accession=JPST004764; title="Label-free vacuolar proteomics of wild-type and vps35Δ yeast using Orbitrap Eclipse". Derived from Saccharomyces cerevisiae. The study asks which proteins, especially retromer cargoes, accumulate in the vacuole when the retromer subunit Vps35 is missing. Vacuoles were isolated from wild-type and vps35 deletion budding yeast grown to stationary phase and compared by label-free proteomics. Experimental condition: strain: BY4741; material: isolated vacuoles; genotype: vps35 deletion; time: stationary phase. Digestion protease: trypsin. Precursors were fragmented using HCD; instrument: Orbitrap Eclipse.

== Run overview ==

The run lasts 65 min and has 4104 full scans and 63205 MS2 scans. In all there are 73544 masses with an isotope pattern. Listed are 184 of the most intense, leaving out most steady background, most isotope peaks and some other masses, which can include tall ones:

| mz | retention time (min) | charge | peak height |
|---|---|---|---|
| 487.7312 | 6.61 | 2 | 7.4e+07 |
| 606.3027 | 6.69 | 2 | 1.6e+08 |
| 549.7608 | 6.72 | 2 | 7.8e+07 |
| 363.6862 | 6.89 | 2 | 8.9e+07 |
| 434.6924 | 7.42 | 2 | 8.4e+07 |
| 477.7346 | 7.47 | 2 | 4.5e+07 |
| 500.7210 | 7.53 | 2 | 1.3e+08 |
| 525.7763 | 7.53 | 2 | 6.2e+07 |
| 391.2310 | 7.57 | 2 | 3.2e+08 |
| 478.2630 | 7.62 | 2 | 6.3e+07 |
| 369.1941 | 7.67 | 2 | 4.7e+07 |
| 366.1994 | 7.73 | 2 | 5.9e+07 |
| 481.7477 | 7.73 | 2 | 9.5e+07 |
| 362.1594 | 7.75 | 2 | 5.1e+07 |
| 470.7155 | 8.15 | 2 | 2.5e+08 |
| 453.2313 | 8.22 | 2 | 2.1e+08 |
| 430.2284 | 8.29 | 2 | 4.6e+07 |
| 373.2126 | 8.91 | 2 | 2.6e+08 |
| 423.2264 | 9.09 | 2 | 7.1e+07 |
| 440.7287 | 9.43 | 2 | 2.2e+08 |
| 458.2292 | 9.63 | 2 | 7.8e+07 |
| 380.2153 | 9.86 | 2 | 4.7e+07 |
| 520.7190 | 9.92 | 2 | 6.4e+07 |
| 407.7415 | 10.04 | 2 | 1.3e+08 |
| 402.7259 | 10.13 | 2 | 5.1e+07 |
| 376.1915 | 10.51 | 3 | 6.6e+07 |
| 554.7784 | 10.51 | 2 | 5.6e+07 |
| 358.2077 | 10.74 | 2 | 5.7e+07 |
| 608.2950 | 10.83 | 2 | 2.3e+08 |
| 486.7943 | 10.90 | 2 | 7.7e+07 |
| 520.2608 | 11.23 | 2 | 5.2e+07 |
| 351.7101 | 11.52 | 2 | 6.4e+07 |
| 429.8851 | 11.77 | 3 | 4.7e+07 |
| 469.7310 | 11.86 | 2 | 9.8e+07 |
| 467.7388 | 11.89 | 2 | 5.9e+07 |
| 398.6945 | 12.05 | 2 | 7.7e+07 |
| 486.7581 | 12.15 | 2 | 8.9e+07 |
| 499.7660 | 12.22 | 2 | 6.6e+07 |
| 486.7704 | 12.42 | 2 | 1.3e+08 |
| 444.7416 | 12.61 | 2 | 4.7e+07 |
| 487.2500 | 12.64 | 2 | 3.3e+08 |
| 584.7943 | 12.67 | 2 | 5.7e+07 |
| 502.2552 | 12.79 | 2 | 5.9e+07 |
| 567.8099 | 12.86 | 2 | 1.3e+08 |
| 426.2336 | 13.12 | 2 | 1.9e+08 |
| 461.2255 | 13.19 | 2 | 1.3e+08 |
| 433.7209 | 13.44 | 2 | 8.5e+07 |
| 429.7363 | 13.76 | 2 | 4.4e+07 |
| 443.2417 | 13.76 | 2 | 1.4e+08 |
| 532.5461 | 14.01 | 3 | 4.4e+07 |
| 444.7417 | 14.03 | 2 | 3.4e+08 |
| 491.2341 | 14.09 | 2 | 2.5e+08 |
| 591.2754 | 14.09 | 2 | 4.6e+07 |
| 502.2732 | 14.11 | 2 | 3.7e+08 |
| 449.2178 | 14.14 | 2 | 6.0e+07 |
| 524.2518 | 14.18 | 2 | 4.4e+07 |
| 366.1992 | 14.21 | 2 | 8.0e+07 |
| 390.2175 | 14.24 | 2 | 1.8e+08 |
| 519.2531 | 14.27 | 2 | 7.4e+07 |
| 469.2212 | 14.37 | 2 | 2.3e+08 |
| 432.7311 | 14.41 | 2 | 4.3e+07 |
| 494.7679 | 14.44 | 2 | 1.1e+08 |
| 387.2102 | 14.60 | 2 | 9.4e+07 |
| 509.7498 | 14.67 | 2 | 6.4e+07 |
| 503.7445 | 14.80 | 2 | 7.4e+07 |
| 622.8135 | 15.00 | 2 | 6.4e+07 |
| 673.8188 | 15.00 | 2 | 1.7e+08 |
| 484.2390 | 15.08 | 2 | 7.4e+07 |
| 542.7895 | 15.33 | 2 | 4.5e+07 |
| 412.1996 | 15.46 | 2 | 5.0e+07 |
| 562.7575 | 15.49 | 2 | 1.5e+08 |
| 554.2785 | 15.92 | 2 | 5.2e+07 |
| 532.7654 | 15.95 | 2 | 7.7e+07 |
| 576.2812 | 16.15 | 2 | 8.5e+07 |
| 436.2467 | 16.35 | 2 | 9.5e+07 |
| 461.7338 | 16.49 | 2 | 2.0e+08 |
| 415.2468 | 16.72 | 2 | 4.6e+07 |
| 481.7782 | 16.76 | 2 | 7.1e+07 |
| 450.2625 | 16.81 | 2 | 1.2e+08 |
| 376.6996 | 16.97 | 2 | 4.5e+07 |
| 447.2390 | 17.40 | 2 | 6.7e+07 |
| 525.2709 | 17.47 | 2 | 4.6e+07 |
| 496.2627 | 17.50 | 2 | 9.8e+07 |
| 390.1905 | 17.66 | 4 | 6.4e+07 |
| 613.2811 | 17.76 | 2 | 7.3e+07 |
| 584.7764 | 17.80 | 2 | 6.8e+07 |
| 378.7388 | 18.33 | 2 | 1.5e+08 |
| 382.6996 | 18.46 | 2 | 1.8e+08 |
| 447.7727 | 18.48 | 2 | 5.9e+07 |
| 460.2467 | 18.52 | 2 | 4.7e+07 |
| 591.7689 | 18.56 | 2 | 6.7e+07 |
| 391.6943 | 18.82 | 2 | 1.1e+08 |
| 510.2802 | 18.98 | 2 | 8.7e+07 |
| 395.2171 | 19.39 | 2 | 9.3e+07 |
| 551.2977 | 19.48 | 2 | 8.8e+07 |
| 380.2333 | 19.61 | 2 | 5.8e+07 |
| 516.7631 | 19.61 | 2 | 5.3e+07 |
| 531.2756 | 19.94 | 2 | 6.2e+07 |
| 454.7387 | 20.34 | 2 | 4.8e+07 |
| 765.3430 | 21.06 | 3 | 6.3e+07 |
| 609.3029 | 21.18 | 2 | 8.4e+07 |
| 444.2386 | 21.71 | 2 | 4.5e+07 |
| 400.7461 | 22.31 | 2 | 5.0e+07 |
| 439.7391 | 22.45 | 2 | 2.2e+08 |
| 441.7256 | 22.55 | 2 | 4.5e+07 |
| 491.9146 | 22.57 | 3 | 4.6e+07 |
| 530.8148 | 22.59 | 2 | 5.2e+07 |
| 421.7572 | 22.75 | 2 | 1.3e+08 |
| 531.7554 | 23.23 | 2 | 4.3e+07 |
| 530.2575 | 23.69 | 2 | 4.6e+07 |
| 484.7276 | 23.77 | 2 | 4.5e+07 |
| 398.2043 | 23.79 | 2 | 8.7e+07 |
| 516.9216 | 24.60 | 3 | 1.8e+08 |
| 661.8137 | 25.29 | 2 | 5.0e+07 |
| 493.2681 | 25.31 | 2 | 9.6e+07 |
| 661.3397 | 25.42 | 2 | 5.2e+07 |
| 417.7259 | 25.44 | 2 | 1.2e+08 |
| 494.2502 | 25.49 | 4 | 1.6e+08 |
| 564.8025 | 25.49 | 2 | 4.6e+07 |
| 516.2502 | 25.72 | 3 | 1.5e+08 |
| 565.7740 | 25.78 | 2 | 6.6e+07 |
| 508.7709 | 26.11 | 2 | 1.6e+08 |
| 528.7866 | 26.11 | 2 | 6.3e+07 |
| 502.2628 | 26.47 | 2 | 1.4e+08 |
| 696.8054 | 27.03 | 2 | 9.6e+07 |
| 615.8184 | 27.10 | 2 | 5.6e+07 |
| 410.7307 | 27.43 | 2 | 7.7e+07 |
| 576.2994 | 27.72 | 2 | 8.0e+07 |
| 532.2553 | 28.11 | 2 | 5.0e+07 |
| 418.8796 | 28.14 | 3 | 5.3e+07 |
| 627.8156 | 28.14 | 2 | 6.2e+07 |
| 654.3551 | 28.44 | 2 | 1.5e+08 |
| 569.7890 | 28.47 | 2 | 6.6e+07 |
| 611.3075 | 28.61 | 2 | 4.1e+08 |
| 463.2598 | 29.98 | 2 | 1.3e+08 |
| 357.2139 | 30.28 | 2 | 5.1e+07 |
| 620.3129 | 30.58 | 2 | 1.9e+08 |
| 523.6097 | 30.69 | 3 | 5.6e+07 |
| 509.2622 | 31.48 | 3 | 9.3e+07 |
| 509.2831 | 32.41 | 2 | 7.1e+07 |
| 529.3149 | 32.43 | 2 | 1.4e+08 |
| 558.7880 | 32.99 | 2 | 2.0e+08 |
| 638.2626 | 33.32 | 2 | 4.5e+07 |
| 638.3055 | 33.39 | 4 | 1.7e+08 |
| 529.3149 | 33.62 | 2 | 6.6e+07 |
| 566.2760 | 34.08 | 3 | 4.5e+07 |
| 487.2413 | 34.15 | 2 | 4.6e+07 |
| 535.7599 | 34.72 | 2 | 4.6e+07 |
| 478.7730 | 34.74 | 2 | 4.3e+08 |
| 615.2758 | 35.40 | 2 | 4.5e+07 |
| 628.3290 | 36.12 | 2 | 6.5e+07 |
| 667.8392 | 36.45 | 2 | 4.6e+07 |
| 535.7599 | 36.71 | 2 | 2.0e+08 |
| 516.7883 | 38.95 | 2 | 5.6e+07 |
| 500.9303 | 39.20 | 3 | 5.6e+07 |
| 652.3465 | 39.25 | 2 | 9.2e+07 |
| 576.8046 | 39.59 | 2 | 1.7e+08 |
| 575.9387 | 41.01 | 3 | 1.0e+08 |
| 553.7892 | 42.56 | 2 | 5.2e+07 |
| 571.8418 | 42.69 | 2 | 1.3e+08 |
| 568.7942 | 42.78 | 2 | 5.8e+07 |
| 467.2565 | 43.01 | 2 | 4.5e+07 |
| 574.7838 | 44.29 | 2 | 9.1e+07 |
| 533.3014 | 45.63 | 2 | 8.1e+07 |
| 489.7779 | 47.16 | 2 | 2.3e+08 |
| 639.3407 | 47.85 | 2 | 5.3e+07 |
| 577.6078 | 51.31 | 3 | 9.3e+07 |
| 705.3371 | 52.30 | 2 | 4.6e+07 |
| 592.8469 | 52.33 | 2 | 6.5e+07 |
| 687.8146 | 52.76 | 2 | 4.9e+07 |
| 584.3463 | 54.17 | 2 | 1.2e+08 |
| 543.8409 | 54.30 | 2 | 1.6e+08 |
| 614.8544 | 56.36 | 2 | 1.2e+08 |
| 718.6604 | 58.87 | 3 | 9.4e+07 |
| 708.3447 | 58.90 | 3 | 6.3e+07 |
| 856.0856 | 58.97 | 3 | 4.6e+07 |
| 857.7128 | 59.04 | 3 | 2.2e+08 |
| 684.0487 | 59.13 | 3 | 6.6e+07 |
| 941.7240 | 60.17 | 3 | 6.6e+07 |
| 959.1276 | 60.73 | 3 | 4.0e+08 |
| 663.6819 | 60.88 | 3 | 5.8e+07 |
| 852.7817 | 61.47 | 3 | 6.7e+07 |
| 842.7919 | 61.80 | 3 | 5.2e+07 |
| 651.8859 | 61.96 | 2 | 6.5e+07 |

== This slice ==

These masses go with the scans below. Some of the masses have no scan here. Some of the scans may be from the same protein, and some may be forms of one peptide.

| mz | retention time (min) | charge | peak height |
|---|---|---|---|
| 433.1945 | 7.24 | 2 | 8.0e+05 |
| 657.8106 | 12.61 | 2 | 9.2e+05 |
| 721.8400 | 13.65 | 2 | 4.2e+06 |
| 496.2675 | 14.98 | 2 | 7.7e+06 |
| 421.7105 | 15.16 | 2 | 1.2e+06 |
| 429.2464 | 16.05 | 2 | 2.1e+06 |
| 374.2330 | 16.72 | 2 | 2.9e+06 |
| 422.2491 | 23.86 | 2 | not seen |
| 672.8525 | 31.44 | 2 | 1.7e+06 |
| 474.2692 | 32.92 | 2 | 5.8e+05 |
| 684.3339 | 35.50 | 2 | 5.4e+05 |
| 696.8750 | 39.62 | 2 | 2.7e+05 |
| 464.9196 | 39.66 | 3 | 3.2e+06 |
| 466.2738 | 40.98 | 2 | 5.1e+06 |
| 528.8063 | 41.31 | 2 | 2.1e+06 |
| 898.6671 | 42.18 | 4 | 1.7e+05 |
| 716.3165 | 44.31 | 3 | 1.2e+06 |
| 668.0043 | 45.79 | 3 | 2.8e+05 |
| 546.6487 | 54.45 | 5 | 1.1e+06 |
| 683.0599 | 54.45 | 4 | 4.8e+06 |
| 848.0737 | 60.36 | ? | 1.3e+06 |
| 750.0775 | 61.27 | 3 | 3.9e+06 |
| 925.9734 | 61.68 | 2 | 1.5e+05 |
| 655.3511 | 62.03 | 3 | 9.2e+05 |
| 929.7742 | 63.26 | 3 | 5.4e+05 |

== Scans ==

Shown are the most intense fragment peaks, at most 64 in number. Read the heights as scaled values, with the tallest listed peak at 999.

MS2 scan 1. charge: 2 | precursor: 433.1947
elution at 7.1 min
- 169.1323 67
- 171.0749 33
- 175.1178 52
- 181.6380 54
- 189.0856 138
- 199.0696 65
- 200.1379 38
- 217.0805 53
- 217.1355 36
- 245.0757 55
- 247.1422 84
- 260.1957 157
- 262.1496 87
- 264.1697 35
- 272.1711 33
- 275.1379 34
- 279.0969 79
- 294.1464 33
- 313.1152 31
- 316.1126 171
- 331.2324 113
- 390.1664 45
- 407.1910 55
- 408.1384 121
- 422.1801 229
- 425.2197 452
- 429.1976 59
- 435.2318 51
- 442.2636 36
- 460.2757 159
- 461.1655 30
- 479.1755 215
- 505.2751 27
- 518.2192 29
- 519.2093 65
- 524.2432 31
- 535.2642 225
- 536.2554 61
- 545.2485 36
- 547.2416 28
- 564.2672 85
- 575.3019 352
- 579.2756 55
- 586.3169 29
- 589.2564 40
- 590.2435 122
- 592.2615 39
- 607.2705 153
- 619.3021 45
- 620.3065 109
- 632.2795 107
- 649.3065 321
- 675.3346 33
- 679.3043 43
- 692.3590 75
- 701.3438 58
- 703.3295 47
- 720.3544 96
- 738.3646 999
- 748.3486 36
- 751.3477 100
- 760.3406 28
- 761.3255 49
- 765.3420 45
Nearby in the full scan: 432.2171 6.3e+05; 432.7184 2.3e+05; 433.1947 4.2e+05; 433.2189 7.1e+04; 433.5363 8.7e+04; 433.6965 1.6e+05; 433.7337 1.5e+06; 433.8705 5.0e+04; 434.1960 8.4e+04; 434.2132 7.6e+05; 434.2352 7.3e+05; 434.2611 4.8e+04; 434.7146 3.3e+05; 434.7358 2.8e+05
Annotation: 175.12 = y1 +R | 262.15 = y2 +S | 422.18 = y3 +C(cam) | 535.26 = y4 +L | 649.31 = y5 +N | 217.08 = b2 +DT | 632.28 = y5-NH3 | 199.07 = b2-H2O | 313.12 = b3-H2O | 189.09 = a2
Candidates, best first:
#1 DTNLC(cam)SR: 99%

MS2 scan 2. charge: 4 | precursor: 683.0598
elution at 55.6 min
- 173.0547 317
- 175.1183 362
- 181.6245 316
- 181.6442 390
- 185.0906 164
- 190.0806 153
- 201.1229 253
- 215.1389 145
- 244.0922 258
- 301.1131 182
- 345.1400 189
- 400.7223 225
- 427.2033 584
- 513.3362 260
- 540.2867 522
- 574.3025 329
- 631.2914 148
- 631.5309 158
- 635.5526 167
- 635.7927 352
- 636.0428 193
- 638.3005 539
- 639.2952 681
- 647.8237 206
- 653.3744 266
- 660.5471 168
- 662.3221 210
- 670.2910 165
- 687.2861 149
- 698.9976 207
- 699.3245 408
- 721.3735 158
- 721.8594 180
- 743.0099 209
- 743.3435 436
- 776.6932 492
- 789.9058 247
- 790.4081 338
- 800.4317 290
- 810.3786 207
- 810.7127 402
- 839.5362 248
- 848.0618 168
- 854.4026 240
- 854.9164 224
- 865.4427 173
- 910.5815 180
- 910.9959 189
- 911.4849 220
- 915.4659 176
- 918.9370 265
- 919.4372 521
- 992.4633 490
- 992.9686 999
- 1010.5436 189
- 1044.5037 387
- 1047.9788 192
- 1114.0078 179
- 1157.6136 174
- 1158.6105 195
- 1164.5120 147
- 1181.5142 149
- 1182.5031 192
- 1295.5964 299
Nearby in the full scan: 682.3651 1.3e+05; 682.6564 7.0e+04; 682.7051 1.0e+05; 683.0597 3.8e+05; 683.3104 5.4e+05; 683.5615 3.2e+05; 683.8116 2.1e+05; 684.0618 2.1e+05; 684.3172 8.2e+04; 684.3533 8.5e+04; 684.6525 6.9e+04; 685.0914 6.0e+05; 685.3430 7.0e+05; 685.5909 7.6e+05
Annotation: 175.12 = y1 +R | 427.20 = y3 +HD | 540.29 = y4 +I | 653.37 = y5 +L | 800.43 = y6 +F | 400.72 = y6^2+ | 915.47 = y7 +D | 1044.50 = y8 +E | 1157.61 = y9 +I | 647.82 = y10^2+ +H | 721.37 = y11^2+ +F | 789.91 = y12^2+ +H | 854.40 = y13^2+ +E | 918.94 = y14^2+ +E | 992.46 = y15^2+ +F | 1114.01 = y17^2+ +DQ | 743.01 = y17^3+ | 776.69 = y18^3+ +T | 810.38 = y19^3+ +T | 173.05 = b2 +GD | 301.11 = b3 +Q | 1047.98 = y16-NH3^2+ | 345.14 = internal DQT | 743.34 = y17^3+ iso1 | 790.41 = y12^2+ iso1 | 810.71 = y19^3+ iso1 | 919.44 = y14^2+ iso1 | 992.97 = y15^2+ iso1 | 1158.61 = y9 iso1
Candidates, best first:
#1 GDQTTDQFEEHFHIEDFLIHDR: 99%

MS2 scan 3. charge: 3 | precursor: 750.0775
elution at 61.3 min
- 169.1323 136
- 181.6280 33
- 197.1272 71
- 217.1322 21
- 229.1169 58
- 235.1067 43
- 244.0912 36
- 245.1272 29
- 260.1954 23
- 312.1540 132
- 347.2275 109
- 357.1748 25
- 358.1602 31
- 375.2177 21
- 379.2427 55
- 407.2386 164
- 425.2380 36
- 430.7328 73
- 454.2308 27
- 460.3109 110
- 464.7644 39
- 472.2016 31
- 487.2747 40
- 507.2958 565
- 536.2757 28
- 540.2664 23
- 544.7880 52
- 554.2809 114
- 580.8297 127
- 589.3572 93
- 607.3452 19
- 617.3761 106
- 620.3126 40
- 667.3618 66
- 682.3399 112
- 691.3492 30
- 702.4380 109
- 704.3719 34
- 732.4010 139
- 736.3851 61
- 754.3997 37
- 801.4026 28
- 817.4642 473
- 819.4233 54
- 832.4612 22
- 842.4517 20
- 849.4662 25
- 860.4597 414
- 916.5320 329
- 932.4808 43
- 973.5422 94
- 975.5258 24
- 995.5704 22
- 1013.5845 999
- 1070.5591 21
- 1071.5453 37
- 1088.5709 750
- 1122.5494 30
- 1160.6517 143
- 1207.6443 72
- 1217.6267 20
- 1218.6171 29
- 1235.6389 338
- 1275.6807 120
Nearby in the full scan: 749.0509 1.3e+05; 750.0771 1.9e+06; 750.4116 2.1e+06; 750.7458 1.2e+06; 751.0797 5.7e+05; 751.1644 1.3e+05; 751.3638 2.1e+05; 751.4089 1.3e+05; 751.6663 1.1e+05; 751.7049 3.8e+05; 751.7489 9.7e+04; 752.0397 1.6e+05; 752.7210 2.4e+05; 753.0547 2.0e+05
Annotation: 260.20 = y2 +LK | 347.23 = y3 +S | 460.31 = y4 +I | 589.36 = y5 +E | 702.44 = y6 +L | 817.46 = y7 +D | 916.53 = y8 +V | 1013.58 = y9 +P | 507.30 = y9^2+ | 1160.65 = y10 +F | 580.83 = y10^2+ | 1275.68 = y11 +D | 407.24 = b4 | 617.38 = b6 +PI | 732.40 = b7 +D | 860.46 = b8 +Q | 430.73 = b8^2+ | 973.54 = b9 +L | 487.27 = b9^2+ | 1088.57 = b10 +D | 544.79 = b10^2+ | 1235.64 = b11 +F | 995.57 = y9-H2O | 842.45 = b8-H2O | 1070.56 = b10-H2O | 1071.55 = b10-NH3 | 536.28 = b10-NH3^2+ | 1217.63 = b11-H2O | 1218.62 = b11-NH3 | 379.24 = a4 | 832.46 = a8 | 1207.64 = a11 | 169.13 = internal PV-CO | 197.13 = internal PV | 217.13 = internal FP-CO | 229.12 = internal ID | 244.09 = internal DQ | 245.13 = internal FP | 312.15 = internal PVD | 357.17 = internal IDQ | 358.16 = internal DLE | 425.24 = internal PVDL | 454.23 = internal PIDQ | 472.20 = internal DQLD | 554.28 = internal PVDLE | 667.36 = internal PVDLEI | 682.34 = internal PIDQLD
Candidates, best first:
#1 GVIHPIDQLDFPVDLEISLK: 99%

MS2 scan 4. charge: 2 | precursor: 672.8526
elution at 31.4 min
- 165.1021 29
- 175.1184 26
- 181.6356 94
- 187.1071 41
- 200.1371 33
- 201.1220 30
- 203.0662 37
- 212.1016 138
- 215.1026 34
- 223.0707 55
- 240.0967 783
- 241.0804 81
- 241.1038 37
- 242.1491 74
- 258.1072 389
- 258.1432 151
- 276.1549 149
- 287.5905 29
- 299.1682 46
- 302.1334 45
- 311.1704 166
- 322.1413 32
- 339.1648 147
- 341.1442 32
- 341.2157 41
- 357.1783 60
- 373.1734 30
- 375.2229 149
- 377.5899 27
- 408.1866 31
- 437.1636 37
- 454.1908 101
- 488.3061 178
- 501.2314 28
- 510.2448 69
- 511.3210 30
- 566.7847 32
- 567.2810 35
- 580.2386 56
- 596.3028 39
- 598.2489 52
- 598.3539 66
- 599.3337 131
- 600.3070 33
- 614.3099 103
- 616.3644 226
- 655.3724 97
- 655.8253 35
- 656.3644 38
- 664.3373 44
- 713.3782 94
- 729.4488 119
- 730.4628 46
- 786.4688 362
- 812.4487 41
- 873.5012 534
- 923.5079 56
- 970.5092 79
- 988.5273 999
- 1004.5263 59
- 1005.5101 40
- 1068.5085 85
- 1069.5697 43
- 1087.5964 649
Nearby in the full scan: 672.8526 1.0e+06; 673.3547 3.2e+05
Annotation: 276.15 = y2 +EK | 375.22 = y3 +V | 488.31 = y4 +L | 616.36 = y5 +Q | 729.45 = y6 +I | 786.47 = y7 +G | 873.50 = y8 +S | 988.53 = y9 +D | 1087.60 = y10 +V | 258.11 = b2 +EQ | 357.18 = b3 +V | 258.14 = y2-H2O | 598.35 = y5-H2O | 599.33 = y5-NH3 | 970.51 = y9-H2O | 240.10 = b2-H2O | 241.08 = b2-NH3 | 339.16 = b3-H2O | 454.19 = b4-H2O | 598.25 = b6-H2O | 664.34 = precursor-NH3^2+ | 187.11 = internal VD-CO | 203.07 = internal DS | 215.10 = internal VD | 242.15 = internal IQ | 299.17 = internal GIQ | 302.13 = internal VDS | 341.22 = internal QLV | 373.17 = internal DSGI
Candidates, best first:
#1 EQVDSGIQLVEK: 99%

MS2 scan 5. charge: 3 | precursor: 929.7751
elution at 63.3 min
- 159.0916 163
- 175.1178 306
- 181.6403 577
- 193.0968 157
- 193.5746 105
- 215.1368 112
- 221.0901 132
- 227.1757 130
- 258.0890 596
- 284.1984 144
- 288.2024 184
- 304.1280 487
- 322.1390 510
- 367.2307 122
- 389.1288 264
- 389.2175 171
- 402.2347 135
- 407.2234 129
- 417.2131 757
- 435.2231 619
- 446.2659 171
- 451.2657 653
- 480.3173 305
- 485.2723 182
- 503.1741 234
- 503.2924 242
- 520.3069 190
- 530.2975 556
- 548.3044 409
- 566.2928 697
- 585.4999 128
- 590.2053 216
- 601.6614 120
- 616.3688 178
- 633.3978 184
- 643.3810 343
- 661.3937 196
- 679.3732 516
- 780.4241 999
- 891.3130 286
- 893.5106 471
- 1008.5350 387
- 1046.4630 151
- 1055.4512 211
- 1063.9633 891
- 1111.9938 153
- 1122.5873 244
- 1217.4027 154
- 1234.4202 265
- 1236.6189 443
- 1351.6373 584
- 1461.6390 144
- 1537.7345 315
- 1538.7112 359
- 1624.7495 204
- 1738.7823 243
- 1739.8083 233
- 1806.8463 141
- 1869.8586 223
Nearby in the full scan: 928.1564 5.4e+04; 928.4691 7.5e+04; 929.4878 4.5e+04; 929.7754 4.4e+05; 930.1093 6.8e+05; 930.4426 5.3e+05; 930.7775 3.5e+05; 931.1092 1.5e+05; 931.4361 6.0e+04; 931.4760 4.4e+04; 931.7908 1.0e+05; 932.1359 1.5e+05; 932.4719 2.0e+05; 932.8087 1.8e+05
Annotation: 175.12 = y1 +R | 288.20 = y2 +L | 451.27 = y3 +Y | 566.29 = y4 +D | 679.37 = y5 +I | 780.42 = y6 +T | 893.51 = y7 +L | 1008.54 = y8 +D | 1122.59 = y9 +N | 1236.62 = y10 +N | 1351.64 = y11 +D | 1537.73 = y12 +W | 1624.75 = y13 +S | 1738.78 = y14 +N | 1869.86 = y15 +M | 1063.96 = y17^2+ +PC(cam) | 221.09 = b2 +GY | 322.14 = b3 +T | 435.22 = b4 +I | 548.30 = b5 +L | 661.39 = b6 +L | 1055.45 = y17-NH3^2+ | 1111.99 = y18-NH3^2+ | 304.13 = b3-H2O | 417.21 = b4-H2O | 530.30 = b5-H2O | 643.38 = b6-H2O | 193.10 = a2 | 633.40 = a6 | 215.14 = internal TI | 227.18 = internal IL | 258.09 = internal PC(cam) | 389.13 = internal PC(cam)M | 503.17 = internal PC(cam)MN | 590.21 = internal PC(cam)MNS | 159.09 = imm W
Candidates, best first:
#1 GYTILLPC(cam)MNSWDNNDLTIDYLR: 99%

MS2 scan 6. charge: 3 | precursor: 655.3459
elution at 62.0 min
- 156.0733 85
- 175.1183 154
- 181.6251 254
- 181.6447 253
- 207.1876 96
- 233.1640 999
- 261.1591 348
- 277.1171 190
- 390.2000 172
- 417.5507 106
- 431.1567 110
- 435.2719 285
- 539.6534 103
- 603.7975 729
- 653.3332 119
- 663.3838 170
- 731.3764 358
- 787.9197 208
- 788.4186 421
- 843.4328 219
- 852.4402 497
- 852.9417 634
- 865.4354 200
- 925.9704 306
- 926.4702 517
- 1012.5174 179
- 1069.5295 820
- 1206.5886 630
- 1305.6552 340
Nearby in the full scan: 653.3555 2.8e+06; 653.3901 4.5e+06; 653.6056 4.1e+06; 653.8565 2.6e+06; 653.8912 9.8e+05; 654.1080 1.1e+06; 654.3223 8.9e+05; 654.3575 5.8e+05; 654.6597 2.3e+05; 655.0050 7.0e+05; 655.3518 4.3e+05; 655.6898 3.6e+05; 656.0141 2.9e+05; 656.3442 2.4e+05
Annotation: 175.12 = y1 +R | 435.27 = y3 +FL | 663.38 = y5 +LD | 865.44 = y7 +SD | 1012.52 = y8 +F | 1069.53 = y9 +G | 1206.59 = y10 +H | 603.80 = y10^2+ | 1305.66 = y11 +V | 653.33 = y11^2+ | 731.38 = y13^2+ +GV | 787.92 = y14^2+ +I | 852.44 = y15^2+ +E | 925.97 = y16^2+ +F | 261.16 = b2 +IF | 390.20 = b3 +E | 843.43 = y15-H2O^2+ | 233.16 = a2 | 277.12 = internal FE | 852.94 = y15^2+ iso1 | 926.47 = y16^2+ iso1
Candidates, best first:
#1 IFEIGVVHGFSDLDFLR: 99%

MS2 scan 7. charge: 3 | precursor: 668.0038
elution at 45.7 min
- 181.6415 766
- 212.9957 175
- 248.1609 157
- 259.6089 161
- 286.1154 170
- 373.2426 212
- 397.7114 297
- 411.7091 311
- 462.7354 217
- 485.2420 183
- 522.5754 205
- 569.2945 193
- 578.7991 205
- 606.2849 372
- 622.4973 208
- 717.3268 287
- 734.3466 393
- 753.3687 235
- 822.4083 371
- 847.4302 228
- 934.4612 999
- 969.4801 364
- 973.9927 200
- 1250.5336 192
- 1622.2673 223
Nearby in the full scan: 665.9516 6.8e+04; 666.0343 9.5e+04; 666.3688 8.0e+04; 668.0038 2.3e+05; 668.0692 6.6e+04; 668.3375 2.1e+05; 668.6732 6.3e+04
Annotation: 248.16 = y2 +TK | 606.28 = y5 +GDW | 734.35 = y6 +Q | 847.43 = y7 +I | 934.46 = y8 +S | 822.41 = b7 | 411.71 = b7^2+ | 969.48 = b8 +F | 485.24 = b8^2+ | 717.33 = y6-NH3
Candidates, best first:
#1 KDHLDNVFVSIQGDWTK: 90%

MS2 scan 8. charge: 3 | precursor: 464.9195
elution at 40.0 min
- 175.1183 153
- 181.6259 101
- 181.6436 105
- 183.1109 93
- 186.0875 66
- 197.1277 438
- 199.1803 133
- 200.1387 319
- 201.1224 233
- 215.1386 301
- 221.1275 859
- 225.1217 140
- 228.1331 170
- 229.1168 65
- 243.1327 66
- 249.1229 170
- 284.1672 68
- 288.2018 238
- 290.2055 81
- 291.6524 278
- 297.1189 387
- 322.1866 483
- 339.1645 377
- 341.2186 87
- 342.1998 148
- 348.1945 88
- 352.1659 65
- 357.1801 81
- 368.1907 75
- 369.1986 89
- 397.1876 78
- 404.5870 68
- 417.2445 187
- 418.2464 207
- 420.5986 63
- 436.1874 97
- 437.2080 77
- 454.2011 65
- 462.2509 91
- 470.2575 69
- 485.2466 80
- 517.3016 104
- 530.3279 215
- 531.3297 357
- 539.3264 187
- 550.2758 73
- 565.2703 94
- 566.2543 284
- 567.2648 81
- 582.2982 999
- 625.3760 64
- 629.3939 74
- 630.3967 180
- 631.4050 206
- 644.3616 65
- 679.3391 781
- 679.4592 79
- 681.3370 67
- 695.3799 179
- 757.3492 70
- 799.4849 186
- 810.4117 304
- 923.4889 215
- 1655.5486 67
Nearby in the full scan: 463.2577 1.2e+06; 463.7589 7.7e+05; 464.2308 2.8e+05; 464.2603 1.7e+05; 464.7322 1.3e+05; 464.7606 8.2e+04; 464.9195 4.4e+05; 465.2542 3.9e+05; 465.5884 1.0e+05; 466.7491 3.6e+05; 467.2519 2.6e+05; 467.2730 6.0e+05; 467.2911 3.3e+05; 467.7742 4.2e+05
Annotation: 284.17 = y2 +HK | 485.25 = y4 +SN | 582.30 = y5 +P | 291.65 = y5^2+ | 695.38 = y6 +L | 348.19 = y6^2+ | 810.41 = y7 +D | 923.49 = y8 +L | 462.25 = y8^2+ | 243.13 = b2 +EL | 357.18 = b3 +N | 470.26 = b4 +L | 565.27 = y5-NH3 | 225.12 = b2-H2O | 339.16 = b3-H2O | 681.34 = b6-NH3 | 215.14 = a2 | 341.22 = internal LNL | 342.20 = internal LLD
Candidates, best first:
#1 ELNLLDLPSNHK: 99%

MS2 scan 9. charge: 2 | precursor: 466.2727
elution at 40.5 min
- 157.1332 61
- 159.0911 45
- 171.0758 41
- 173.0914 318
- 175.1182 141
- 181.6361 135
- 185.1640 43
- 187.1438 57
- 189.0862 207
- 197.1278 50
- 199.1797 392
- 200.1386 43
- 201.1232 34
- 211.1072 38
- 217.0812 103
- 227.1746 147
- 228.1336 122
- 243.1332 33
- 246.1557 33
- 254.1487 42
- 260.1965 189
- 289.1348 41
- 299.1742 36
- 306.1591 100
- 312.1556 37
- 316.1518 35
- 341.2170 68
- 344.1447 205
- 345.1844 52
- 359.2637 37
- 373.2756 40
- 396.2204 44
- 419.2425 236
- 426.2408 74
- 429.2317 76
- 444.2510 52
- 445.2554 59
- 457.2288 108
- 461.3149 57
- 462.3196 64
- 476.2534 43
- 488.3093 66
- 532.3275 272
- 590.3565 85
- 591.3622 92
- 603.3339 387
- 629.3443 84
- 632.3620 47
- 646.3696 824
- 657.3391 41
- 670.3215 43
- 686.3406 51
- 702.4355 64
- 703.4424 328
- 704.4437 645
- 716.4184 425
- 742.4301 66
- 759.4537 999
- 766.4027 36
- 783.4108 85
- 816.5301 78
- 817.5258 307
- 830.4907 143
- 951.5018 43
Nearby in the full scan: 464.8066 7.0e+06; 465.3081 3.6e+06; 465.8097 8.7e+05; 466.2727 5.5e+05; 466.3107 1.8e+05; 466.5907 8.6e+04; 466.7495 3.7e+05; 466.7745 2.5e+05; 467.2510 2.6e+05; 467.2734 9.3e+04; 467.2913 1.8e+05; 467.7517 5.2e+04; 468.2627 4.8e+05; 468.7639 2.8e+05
Annotation: 175.12 = y1 +R | 306.16 = y2 +M | 419.24 = y3 +L | 532.33 = y4 +L | 646.37 = y5 +N | 759.45 = y6 +L | 830.49 = y7 +A | 173.09 = b2 +TA | 289.13 = y2-NH3 | 629.34 = y5-NH3 | 742.43 = y6-NH3 | 341.22 = internal LNL
Candidates, best first:
#1 TALNLLMR: 99%

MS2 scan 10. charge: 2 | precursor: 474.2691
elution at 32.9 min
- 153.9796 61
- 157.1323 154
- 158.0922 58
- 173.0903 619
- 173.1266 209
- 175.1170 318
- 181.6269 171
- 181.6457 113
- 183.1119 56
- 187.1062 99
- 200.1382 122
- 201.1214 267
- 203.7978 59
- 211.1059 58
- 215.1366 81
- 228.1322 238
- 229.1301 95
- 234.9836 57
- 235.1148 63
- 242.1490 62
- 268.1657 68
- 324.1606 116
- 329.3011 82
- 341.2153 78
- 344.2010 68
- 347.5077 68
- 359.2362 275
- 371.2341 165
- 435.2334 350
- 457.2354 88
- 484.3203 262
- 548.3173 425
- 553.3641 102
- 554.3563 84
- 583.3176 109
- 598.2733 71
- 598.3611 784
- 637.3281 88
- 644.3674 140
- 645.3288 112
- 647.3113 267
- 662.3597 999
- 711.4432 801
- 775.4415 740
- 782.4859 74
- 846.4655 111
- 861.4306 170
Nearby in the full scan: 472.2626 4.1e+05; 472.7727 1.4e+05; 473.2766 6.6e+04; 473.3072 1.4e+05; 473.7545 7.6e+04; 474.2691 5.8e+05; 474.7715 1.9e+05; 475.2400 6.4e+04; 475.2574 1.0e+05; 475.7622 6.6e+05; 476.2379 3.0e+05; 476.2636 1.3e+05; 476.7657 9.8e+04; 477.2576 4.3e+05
Relative to scan 9, this peptide measures about 15.99 Da heavier. Shared peaks include scan 9's b2 and y1. Moved by the same mass: that scan's y3 to 435.23, y4 to 548.32, y5 to 662.36, y6 to 775.44.
Annotation: 175.12 = y1 +R | 435.23 = y3 +LM(ox) | 548.32 = y4 +L | 662.36 = y5 +N | 775.44 = y6 +L | 173.09 = b2 +TA | 158.09 = y1-NH3 | 371.23 = y3-CH4SO | 484.32 = y4-CH4SO | 598.36 = y5-CH4SO | 645.33 = y5-NH3 | 711.44 = y6-CH4SO | 782.49 = y7-CH4SO | 268.17 = b3-H2O | 341.22 = internal LNL
Candidates, best first:
#1 TALNLLM(ox)R: 99%

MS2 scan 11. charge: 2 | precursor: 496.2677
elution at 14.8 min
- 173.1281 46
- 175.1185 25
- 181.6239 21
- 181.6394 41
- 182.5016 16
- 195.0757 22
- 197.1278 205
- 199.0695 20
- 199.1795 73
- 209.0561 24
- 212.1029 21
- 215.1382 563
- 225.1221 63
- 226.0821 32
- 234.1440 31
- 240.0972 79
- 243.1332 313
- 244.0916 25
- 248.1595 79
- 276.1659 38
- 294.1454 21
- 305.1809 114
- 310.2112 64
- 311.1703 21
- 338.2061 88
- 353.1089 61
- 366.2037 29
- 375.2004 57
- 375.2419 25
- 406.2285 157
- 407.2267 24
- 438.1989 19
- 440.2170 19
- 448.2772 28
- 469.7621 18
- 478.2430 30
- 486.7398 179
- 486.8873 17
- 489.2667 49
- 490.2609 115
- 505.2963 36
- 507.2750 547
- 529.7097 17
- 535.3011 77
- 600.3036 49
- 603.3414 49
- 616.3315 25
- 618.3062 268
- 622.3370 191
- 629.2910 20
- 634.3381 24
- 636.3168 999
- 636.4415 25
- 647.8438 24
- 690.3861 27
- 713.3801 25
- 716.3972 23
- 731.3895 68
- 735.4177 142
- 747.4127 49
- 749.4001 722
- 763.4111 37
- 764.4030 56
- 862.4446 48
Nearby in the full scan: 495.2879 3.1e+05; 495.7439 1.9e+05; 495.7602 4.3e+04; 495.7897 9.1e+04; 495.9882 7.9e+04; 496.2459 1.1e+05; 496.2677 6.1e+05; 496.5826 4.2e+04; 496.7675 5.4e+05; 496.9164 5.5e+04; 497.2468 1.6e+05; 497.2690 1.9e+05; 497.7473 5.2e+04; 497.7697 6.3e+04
Annotation: 248.16 = y2 +TK | 305.18 = y3 +G | 406.23 = y4 +T | 507.28 = y5 +T | 636.32 = y6 +E | 749.40 = y7 +I | 375.20 = y7^2+ | 243.13 = b2 +EL | 489.27 = y5-H2O | 618.31 = y6-H2O | 731.39 = y7-H2O | 225.12 = b2-H2O | 338.21 = b3-H2O | 215.14 = a2
Candidates, best first:
#1 ELIETTGTK: 99%

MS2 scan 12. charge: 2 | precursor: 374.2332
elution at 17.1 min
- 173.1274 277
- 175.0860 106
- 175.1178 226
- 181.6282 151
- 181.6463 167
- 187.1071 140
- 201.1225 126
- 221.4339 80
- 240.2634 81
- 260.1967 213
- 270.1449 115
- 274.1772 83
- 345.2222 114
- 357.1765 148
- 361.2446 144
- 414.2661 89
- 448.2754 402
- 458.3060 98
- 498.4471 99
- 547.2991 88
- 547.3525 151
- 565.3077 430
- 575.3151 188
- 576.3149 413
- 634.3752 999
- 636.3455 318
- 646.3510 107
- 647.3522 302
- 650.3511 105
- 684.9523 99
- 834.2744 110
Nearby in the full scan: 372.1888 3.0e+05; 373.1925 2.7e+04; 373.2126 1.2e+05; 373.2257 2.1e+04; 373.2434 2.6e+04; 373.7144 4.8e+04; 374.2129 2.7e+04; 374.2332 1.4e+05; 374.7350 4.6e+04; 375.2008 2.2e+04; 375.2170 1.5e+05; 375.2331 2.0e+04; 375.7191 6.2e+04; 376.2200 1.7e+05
Annotation: 260.20 = y2 +IK | 361.24 = y3 +T | 448.28 = y4 +S | 274.18 = y5^2+ +V | 634.38 = y6 +S | 201.12 = b2 +IS | 173.13 = a2
Candidates, best first:
#1 ISVSTIK: 45%
#2 ISVSTLK: 45%
Probably co-isolated: LAGYIGR, 2+, precursor 375.22. Ions: 175.12 = y1 | 345.22 = y3 | 565.31 = y5 | 575.32 = b6 | 636.35 = y6

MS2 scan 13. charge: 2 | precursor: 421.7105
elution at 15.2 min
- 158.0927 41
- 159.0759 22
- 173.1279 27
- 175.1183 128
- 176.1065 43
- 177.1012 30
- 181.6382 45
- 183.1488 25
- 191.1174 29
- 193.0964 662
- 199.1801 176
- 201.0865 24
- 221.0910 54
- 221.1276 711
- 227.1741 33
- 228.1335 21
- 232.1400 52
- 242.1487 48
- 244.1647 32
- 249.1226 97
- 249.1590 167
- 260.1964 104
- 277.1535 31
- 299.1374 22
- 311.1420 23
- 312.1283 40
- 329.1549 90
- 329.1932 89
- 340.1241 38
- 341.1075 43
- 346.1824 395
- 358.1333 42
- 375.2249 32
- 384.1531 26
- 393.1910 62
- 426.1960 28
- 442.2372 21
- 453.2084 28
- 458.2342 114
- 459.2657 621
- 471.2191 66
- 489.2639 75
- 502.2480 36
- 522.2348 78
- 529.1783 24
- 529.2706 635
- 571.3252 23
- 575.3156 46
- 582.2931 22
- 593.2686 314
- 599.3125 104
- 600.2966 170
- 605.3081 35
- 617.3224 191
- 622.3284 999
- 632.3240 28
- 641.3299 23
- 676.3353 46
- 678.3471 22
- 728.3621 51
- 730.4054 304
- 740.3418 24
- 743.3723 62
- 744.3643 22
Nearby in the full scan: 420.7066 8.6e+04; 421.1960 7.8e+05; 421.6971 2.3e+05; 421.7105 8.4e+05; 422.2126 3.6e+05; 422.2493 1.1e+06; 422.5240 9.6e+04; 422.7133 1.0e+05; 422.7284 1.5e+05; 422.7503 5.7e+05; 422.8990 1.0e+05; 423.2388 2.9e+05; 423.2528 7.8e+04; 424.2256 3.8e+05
Annotation: 175.12 = y1 +R | 232.14 = y2 +G | 346.18 = y3 +N | 459.27 = y4 +I | 622.33 = y5 +Y | 221.09 = b2 +GY | 384.15 = b3 +Y | 158.09 = y1-NH3 | 329.15 = y3-NH3 | 442.24 = y4-NH3 | 605.31 = y5-NH3 | 593.27 = b5-H2O | 193.10 = a2 | 228.13 = internal IN | 249.16 = internal YI-CO | 277.15 = internal YI
Candidates, best first:
#1 GYYINGR: 99%

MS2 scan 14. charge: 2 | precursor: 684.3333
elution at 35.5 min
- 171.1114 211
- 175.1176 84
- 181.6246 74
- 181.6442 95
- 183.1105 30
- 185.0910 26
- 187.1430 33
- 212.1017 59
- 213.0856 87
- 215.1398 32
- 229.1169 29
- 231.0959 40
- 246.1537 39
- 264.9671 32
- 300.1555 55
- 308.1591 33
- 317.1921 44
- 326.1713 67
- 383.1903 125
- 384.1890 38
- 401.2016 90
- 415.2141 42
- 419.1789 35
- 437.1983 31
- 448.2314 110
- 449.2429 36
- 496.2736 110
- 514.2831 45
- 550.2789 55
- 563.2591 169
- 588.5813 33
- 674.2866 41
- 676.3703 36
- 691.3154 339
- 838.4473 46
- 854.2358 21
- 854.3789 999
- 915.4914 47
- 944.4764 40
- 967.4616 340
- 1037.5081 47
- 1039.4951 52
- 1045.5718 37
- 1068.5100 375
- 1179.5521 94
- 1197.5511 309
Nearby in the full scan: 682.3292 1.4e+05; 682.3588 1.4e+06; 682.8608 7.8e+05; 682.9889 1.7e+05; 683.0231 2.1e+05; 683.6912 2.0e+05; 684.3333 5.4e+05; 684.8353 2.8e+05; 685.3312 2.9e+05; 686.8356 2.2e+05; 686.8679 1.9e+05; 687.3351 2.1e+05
Annotation: 175.12 = y1 +R | 246.15 = y2 +A | 317.19 = y3 +A | 448.23 = y4 +M | 563.26 = y5 +D | 691.32 = y6 +Q | 854.38 = y7 +Y | 967.46 = y8 +L | 1068.51 = y9 +T | 1197.55 = y10 +E | 171.11 = b2 +AV | 300.16 = b3 +E | 401.20 = b4 +T | 514.28 = b5 +L | 674.29 = y6-NH3 | 419.18 = y7-NH3^2+ | 383.19 = b4-H2O | 496.27 = b5-H2O | 187.14 = internal TL-CO | 213.09 = internal ET-H2O | 215.14 = internal TL | 229.12 = internal VE | 231.10 = internal ET
Candidates, best first:
#1 AVETLYQDMAAR: 99%

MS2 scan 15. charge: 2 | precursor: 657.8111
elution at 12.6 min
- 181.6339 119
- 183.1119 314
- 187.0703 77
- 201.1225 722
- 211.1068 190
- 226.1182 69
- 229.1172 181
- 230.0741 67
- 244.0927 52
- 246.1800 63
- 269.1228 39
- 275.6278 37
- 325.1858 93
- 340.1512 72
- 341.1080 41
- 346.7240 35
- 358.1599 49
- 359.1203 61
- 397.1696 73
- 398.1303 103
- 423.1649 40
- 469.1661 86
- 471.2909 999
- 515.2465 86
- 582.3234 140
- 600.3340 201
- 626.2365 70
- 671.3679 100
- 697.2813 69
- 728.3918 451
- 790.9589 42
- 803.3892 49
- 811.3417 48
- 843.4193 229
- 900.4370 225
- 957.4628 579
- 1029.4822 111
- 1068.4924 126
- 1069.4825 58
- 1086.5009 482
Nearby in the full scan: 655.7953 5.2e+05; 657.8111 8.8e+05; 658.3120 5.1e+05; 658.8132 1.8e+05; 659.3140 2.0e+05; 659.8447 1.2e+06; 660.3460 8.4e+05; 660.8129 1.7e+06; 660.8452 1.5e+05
Annotation: 246.18 = y2 +VK | 471.29 = y4 +PQ | 600.33 = y5 +E | 671.37 = y6 +A | 728.39 = y7 +G | 843.42 = y8 +D | 900.44 = y9 +G | 957.46 = y10 +G | 1086.50 = y11 +E | 229.12 = b2 +EV | 358.16 = b3 +E | 582.32 = y5-H2O | 1068.49 = y11-H2O | 1069.48 = y11-NH3 | 211.11 = b2-H2O | 340.15 = b3-H2O | 397.17 = b4-H2O | 626.24 = b7-H2O | 697.28 = b8-H2O | 201.12 = a2 | 187.07 = internal EG | 226.12 = internal PQ | 230.07 = internal GGD | 244.09 = internal EGG | 325.19 = internal PQV | 359.12 = internal EGGD
Candidates, best first:
#1 EVEGGDGAEPQVK: 99%

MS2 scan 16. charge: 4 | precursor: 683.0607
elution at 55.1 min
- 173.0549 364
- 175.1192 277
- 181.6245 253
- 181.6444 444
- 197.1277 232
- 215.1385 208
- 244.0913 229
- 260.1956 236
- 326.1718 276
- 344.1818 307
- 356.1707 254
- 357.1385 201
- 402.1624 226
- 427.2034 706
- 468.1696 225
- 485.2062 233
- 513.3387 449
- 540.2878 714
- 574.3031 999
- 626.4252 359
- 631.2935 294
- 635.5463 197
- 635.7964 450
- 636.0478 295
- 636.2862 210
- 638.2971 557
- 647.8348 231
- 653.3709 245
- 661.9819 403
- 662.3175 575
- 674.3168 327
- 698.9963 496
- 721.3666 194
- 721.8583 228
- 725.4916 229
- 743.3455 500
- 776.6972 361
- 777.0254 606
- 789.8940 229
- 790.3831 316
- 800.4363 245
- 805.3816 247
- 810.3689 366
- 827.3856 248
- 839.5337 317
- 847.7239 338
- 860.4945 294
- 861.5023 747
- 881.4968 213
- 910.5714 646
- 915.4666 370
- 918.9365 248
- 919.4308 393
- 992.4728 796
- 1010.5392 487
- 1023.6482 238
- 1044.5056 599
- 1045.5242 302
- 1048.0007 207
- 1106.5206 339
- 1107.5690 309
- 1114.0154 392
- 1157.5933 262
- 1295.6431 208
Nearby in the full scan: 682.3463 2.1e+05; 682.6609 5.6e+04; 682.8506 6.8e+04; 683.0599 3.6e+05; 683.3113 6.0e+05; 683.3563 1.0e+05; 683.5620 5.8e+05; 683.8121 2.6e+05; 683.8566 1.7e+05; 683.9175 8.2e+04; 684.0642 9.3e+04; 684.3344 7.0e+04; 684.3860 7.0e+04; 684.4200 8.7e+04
Same precursor as scan 2 and at about the same time. Recurring here: that scan's y10^2+, y11^2+, y12^2+, y14^2+, y15^2+, y17^2+, y18^3+ and y19^3+.
Annotation: 175.12 = y1 +R | 427.20 = y3 +HD | 540.29 = y4 +I | 653.37 = y5 +L | 800.44 = y6 +F | 915.47 = y7 +D | 1044.51 = y8 +E | 1157.59 = y9 +I | 647.83 = y10^2+ +H | 721.37 = y11^2+ +F | 789.89 = y12^2+ +H | 918.94 = y14^2+ +EE | 992.47 = y15^2+ +F | 661.98 = y15^3+ | 1114.02 = y17^2+ +DQ | 776.70 = y18^3+ +T | 810.37 = y19^3+ +T | 173.05 = b2 +GD | 402.16 = b4 +QT | 1048.00 = y16-NH3^2+ | 485.21 = b5-H2O | 662.32 = y15^3+ iso1 | 777.03 = y18^3+ iso1 | 919.43 = y14^2+ iso1
Candidates, best first:
#1 GDQTTDQFEEHFHIEDFLIHDR: 99%

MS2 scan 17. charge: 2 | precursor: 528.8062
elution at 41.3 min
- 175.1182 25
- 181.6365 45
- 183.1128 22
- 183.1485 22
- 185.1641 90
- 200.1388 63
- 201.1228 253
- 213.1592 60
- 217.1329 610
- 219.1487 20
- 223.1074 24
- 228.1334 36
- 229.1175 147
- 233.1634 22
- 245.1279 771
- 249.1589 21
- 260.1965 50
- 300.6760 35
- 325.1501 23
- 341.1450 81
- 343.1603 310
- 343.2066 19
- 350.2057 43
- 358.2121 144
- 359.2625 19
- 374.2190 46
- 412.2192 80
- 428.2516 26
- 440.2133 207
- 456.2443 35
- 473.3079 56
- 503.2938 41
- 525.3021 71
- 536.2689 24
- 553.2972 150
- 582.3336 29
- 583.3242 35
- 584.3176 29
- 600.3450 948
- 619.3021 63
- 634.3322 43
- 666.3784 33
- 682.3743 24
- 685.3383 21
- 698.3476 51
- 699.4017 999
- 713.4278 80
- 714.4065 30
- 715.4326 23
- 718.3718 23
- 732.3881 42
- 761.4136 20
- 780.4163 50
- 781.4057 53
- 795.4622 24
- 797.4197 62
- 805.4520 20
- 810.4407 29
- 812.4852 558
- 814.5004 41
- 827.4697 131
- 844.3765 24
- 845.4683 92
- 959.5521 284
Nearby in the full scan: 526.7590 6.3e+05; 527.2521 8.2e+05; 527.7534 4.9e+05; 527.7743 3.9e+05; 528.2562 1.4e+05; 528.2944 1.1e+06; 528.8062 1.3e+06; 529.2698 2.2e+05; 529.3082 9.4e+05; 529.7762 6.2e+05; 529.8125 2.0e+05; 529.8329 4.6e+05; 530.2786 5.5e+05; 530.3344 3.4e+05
Annotation: 260.20 = y2 +IK | 359.26 = y3 +V | 473.31 = y4 +N | 699.40 = y6 +PE | 350.21 = y6^2+ | 812.49 = y7 +L | 959.55 = y8 +F | 245.13 = b2 +PF | 358.21 = b3 +L | 698.35 = b6 +PEN | 797.42 = b7 +V | 682.37 = y6-NH3 | 795.46 = y7-NH3 | 217.13 = a2 | 185.16 = internal VI-CO | 213.16 = internal VI | 325.15 = internal ENV-H2O | 341.15 = internal PEN | 343.16 = internal ENV | 440.21 = internal PENV | 456.24 = internal ENVI | 553.30 = internal PENVI
Candidates, best first:
#1 PFLPENVIK: 99%

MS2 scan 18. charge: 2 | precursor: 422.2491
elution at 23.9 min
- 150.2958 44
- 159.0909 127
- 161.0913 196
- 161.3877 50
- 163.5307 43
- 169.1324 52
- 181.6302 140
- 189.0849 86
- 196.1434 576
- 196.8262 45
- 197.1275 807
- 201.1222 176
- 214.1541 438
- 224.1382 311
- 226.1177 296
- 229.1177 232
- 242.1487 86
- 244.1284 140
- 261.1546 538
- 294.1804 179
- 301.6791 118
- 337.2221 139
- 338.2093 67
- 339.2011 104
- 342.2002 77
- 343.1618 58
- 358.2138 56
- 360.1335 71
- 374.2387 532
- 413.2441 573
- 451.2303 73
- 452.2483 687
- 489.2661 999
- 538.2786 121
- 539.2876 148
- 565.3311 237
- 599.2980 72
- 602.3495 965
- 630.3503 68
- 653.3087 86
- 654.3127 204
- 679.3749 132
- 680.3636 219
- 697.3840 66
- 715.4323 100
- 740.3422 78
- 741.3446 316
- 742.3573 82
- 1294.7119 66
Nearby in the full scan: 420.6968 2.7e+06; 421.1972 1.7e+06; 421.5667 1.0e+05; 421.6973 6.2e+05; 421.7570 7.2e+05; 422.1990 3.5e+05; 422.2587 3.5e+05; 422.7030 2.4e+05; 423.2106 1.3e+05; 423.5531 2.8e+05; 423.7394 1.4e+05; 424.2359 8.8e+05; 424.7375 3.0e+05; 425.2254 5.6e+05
Annotation: 261.15 = y2 +NK | 374.24 = y3 +L | 489.27 = y4 +D | 602.35 = y5 +L | 301.68 = y5^2+ | 715.43 = y6 +I | 242.15 = b2 +QI | 697.38 = b6 | 244.13 = y2-NH3 | 224.14 = b2-H2O | 337.22 = b3-H2O | 338.21 = b3-NH3 | 452.25 = b4-H2O | 565.33 = b5-H2O | 679.37 = b6-H2O | 680.36 = b6-NH3 | 214.15 = a2 | 413.24 = precursor-H2O^2+ | 201.12 = internal LD-CO | 229.12 = internal LD | 342.20 = internal ILD | 343.16 = internal DLN
Candidates, best first:
#1 QILDLNK: 99%

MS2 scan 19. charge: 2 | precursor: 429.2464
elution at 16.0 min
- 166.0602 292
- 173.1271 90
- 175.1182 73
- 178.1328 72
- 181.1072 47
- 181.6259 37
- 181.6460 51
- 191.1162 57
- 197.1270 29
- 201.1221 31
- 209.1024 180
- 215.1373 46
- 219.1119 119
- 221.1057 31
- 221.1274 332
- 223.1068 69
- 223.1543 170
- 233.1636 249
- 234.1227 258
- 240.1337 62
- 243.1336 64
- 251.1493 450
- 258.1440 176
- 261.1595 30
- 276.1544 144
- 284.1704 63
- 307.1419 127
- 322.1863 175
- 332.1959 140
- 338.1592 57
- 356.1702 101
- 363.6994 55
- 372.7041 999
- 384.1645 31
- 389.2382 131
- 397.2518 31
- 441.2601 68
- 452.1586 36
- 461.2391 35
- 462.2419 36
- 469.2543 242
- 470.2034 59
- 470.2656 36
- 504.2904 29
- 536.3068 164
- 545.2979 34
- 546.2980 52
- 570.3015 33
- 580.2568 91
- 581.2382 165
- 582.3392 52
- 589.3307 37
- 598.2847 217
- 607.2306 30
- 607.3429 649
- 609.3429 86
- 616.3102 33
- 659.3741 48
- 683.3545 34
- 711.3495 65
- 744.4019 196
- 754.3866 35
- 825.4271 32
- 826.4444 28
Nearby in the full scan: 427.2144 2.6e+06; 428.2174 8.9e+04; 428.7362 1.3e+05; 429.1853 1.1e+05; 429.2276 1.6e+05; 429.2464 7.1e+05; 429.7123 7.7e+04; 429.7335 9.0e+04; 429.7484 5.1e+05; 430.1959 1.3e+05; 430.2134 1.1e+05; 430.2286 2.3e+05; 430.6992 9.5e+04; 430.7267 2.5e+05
Annotation: 276.15 = y2 +EK | 389.24 = y3 +L | 536.31 = y4 +F | 607.34 = y5 +A | 744.40 = y6 +H | 372.70 = y6^2+ | 251.15 = b2 +IH | 322.19 = b3 +A | 469.25 = b4 +F | 582.34 = b5 +L | 258.14 = y2-H2O | 589.33 = y5-H2O | 363.70 = y6-H2O^2+ | 223.15 = a2 | 441.26 = a4 | 181.11 = internal HA-CO | 191.12 = internal AF-CO | 209.10 = internal HA | 215.14 = internal LE-CO | 219.11 = internal AF | 233.16 = internal FL-CO | 243.13 = internal LE | 261.16 = internal FL | 332.20 = internal AFL | 356.17 = internal HAF | 461.24 = internal AFLE
Candidates, best first:
#1 IHAFLEK: 99%

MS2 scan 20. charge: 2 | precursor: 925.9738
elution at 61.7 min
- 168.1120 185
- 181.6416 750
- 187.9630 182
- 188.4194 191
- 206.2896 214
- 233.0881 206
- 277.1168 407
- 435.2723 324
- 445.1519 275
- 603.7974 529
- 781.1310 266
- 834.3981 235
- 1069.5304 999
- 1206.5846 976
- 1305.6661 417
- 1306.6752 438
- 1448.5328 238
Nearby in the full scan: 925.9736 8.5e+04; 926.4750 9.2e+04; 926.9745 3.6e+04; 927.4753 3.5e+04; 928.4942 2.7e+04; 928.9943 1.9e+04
Compared with scan 6, this peptide measures about 113.08 Da lighter. The peaks in common include that scan's y3, y9, y10, y10^2+ and y11. Shifted by that mass: scan 6's b3 to 277.12 (b2 here).
Annotation: 435.27 = y3 +FLR | 1069.53 = y9 | 1206.58 = y10 +H | 603.80 = y10^2+ | 1305.67 = y11 +V | 277.12 = b2 +FE | 1306.68 = y11 iso1
Candidates, best first:
#1 FEIGVVHGFSDLDFLR: 90%

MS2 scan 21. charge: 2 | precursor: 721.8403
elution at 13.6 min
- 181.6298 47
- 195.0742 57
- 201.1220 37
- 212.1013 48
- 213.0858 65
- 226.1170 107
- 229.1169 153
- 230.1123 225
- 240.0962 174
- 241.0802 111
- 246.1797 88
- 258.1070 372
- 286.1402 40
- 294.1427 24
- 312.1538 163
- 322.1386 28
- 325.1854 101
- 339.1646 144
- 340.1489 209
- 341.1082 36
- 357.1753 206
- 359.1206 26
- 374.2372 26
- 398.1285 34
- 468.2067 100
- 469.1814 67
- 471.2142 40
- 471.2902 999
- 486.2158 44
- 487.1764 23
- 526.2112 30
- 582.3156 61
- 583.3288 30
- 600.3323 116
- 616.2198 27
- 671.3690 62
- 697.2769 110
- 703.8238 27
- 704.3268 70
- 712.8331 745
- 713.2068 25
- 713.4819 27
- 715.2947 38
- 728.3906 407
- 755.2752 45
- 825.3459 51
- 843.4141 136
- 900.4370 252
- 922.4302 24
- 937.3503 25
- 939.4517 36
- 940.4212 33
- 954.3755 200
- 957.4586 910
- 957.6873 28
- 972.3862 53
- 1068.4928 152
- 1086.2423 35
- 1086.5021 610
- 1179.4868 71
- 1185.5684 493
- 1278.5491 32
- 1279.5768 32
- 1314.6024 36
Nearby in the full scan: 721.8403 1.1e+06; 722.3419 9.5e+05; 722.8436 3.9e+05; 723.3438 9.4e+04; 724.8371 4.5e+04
Relative to scan 15, this peptide measures about 128.06 Da heavier. Shared peaks include scan 15's y4, y5, y6, y7, y8, y9, y10 and y11. Moved by the same mass: that scan's b2 to 357.18 (b3 here), b3 to 486.22 (b4 here).
Annotation: 246.18 = y2 +VK | 374.24 = y3 +Q | 471.29 = y4 +P | 600.33 = y5 +E | 671.37 = y6 +A | 728.39 = y7 +G | 843.41 = y8 +D | 900.44 = y9 +G | 957.46 = y10 +G | 1086.50 = y11 +E | 1185.57 = y12 +V | 1314.60 = y13 +E | 258.11 = b2 +QE | 357.18 = b3 +V | 486.22 = b4 +E | 972.39 = b10 | 582.32 = y5-H2O | 939.45 = y10-H2O | 1068.49 = y11-H2O | 240.10 = b2-H2O | 241.08 = b2-NH3 | 339.16 = b3-H2O | 340.15 = b3-NH3 | 468.21 = b4-H2O | 526.21 = b5-NH3 | 697.28 = b7-H2O | 755.28 = b8-NH3 | 954.38 = b10-H2O | 1179.49 = b12-H2O | 1278.55 = b13-H2O | 230.11 = a2 | 712.83 = precursor-H2O^2+ | 201.12 = internal EV-CO | 226.12 = internal PQ | 229.12 = internal EV | 286.14 = internal VEG | 325.19 = internal PQV | 359.12 = internal EGGD
Candidates, best first:
#1 QEVEGGDGAEPQVK: 99%

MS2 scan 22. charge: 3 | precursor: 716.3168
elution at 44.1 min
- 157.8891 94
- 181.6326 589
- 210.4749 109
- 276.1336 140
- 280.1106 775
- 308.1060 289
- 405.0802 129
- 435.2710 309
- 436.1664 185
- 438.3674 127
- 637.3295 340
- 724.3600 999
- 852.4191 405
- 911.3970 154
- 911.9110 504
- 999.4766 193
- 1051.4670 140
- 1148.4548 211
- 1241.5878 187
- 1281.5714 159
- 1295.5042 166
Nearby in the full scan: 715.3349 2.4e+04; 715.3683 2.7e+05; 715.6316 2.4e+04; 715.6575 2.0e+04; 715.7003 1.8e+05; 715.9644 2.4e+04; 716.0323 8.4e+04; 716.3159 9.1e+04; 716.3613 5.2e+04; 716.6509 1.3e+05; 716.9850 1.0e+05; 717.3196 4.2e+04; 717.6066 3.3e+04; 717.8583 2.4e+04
Annotation: 435.27 = y3 +FIR | 637.33 = y5 +SD | 724.36 = y6 +S | 852.42 = y7 +Q | 1241.59 = y11 | 308.11 = b2 +C(cam)F | 436.17 = b3 +Q | 1148.45 = b10 | 911.91 = y16-NH3^2+ | 280.11 = a2 | 276.13 = internal FQ
Candidates, best first:
#1 C(cam)FQEGHFGANFQSSDFIR: 90%

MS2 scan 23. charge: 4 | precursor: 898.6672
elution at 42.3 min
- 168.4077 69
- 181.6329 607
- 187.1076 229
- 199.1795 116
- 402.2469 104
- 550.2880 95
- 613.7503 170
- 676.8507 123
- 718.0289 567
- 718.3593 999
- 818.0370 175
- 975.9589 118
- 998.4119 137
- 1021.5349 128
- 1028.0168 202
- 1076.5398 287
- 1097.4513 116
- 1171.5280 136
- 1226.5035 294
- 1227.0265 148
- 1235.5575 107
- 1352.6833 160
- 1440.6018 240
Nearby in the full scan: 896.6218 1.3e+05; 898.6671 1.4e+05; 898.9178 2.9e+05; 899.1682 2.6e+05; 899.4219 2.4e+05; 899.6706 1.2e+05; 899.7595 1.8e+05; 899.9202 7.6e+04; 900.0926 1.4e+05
Annotation: 1021.53 = y9 | 1352.68 = y12 +PSF | 676.85 = y12^2+ | 1028.02 = y19^2+ | 1076.54 = y20^2+ +P | 718.03 = y20^3+ | 1440.60 = b13 | 718.36 = y13-H2O^2+ | 187.11 = a2
Candidates, best first:
#1 DVPMVDSHEATEEPPTTSTNTPSFPHLAQEQAK: 60%

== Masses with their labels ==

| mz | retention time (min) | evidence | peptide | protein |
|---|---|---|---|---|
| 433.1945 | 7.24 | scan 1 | DTNLC(cam)SR | RSC8 |
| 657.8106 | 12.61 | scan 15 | EVEGGDGAEPQVK | RSC8 |
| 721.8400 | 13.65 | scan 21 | QEVEGGDGAEPQVK | RSC8 |
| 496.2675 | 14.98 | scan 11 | ELIETTGTK | YLR001C |
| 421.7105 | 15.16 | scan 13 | GYYINGR | YLR001C |
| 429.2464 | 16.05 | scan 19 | IHAFLEK | RSC8 |
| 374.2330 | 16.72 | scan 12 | ISVSTIK (I or L uncertain) | YLR001C (or a close relative) |
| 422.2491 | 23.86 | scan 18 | QILDLNK | RSC8 (or a close relative) |
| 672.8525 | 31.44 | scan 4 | EQVDSGIQLVEK | RSC8 |
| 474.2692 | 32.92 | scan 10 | TALNLLM(ox)R | YLR001C |
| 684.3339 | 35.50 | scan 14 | AVETLYQDMAAR | RPL20A |
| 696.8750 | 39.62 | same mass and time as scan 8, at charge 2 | ELNLLDLPSNHK | YLR001C |
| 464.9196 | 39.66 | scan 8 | ELNLLDLPSNHK | YLR001C |
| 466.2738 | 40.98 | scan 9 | TALNLLMR | YLR001C |
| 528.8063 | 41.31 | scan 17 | PFLPENVIK | RSC8 |
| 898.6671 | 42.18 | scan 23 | DVPMVDSHEATEEPPTTSTNTPSFPHLAQEQAK (uncertain) | RSC8, if the peptide is right |
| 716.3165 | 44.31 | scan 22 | C(cam)FQEGHFGANFQSSDFIR | RSC8 |
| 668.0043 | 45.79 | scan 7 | KDHLDNVFVSIQGDWTK | YLR001C |
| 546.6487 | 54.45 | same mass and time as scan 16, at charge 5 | GDQTTDQFEEHFHIEDFLIHDR | YLR001C |
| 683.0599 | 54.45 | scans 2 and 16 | GDQTTDQFEEHFHIEDFLIHDR | YLR001C |
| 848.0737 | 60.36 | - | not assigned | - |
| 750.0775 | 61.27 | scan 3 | GVIHPIDQLDFPVDLEISLK | YLR001C |
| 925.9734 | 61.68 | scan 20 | FEIGVVHGFSDLDFLR | YLR001C |
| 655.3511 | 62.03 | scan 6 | IFEIGVVHGFSDLDFLR | YLR001C |
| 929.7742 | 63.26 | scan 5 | GYTILLPC(cam)MNSWDNNDLTIDYLR | YLR001C |

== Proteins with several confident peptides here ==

- Scans 1, 4, 15, 17, 18, 19, 21 and 22: 8 peptides of Chromatin structure-remodeling complex protein RSC8 (RSC8, P43609). These scans cover residues 156-162, 199-221, 279-303, 478-484 and 500-511 of its 557 residues. 1 of the peptides could also come from a close relative. Scan 23 may belong here too.
- Scans 2, 3, 5, 6, 7, 8, 9, 10, 11, 12, 13, 16 and 20: 11 peptides of FAS1 domain-containing protein YLR001C (YLR001C, Q07895). These scans cover residues 82-103, 302-318, 431-437, 485-519, 523-530, 573-579, 595-623 and 703-719 of its 862 residues. 1 of the peptides could also come from a close relative.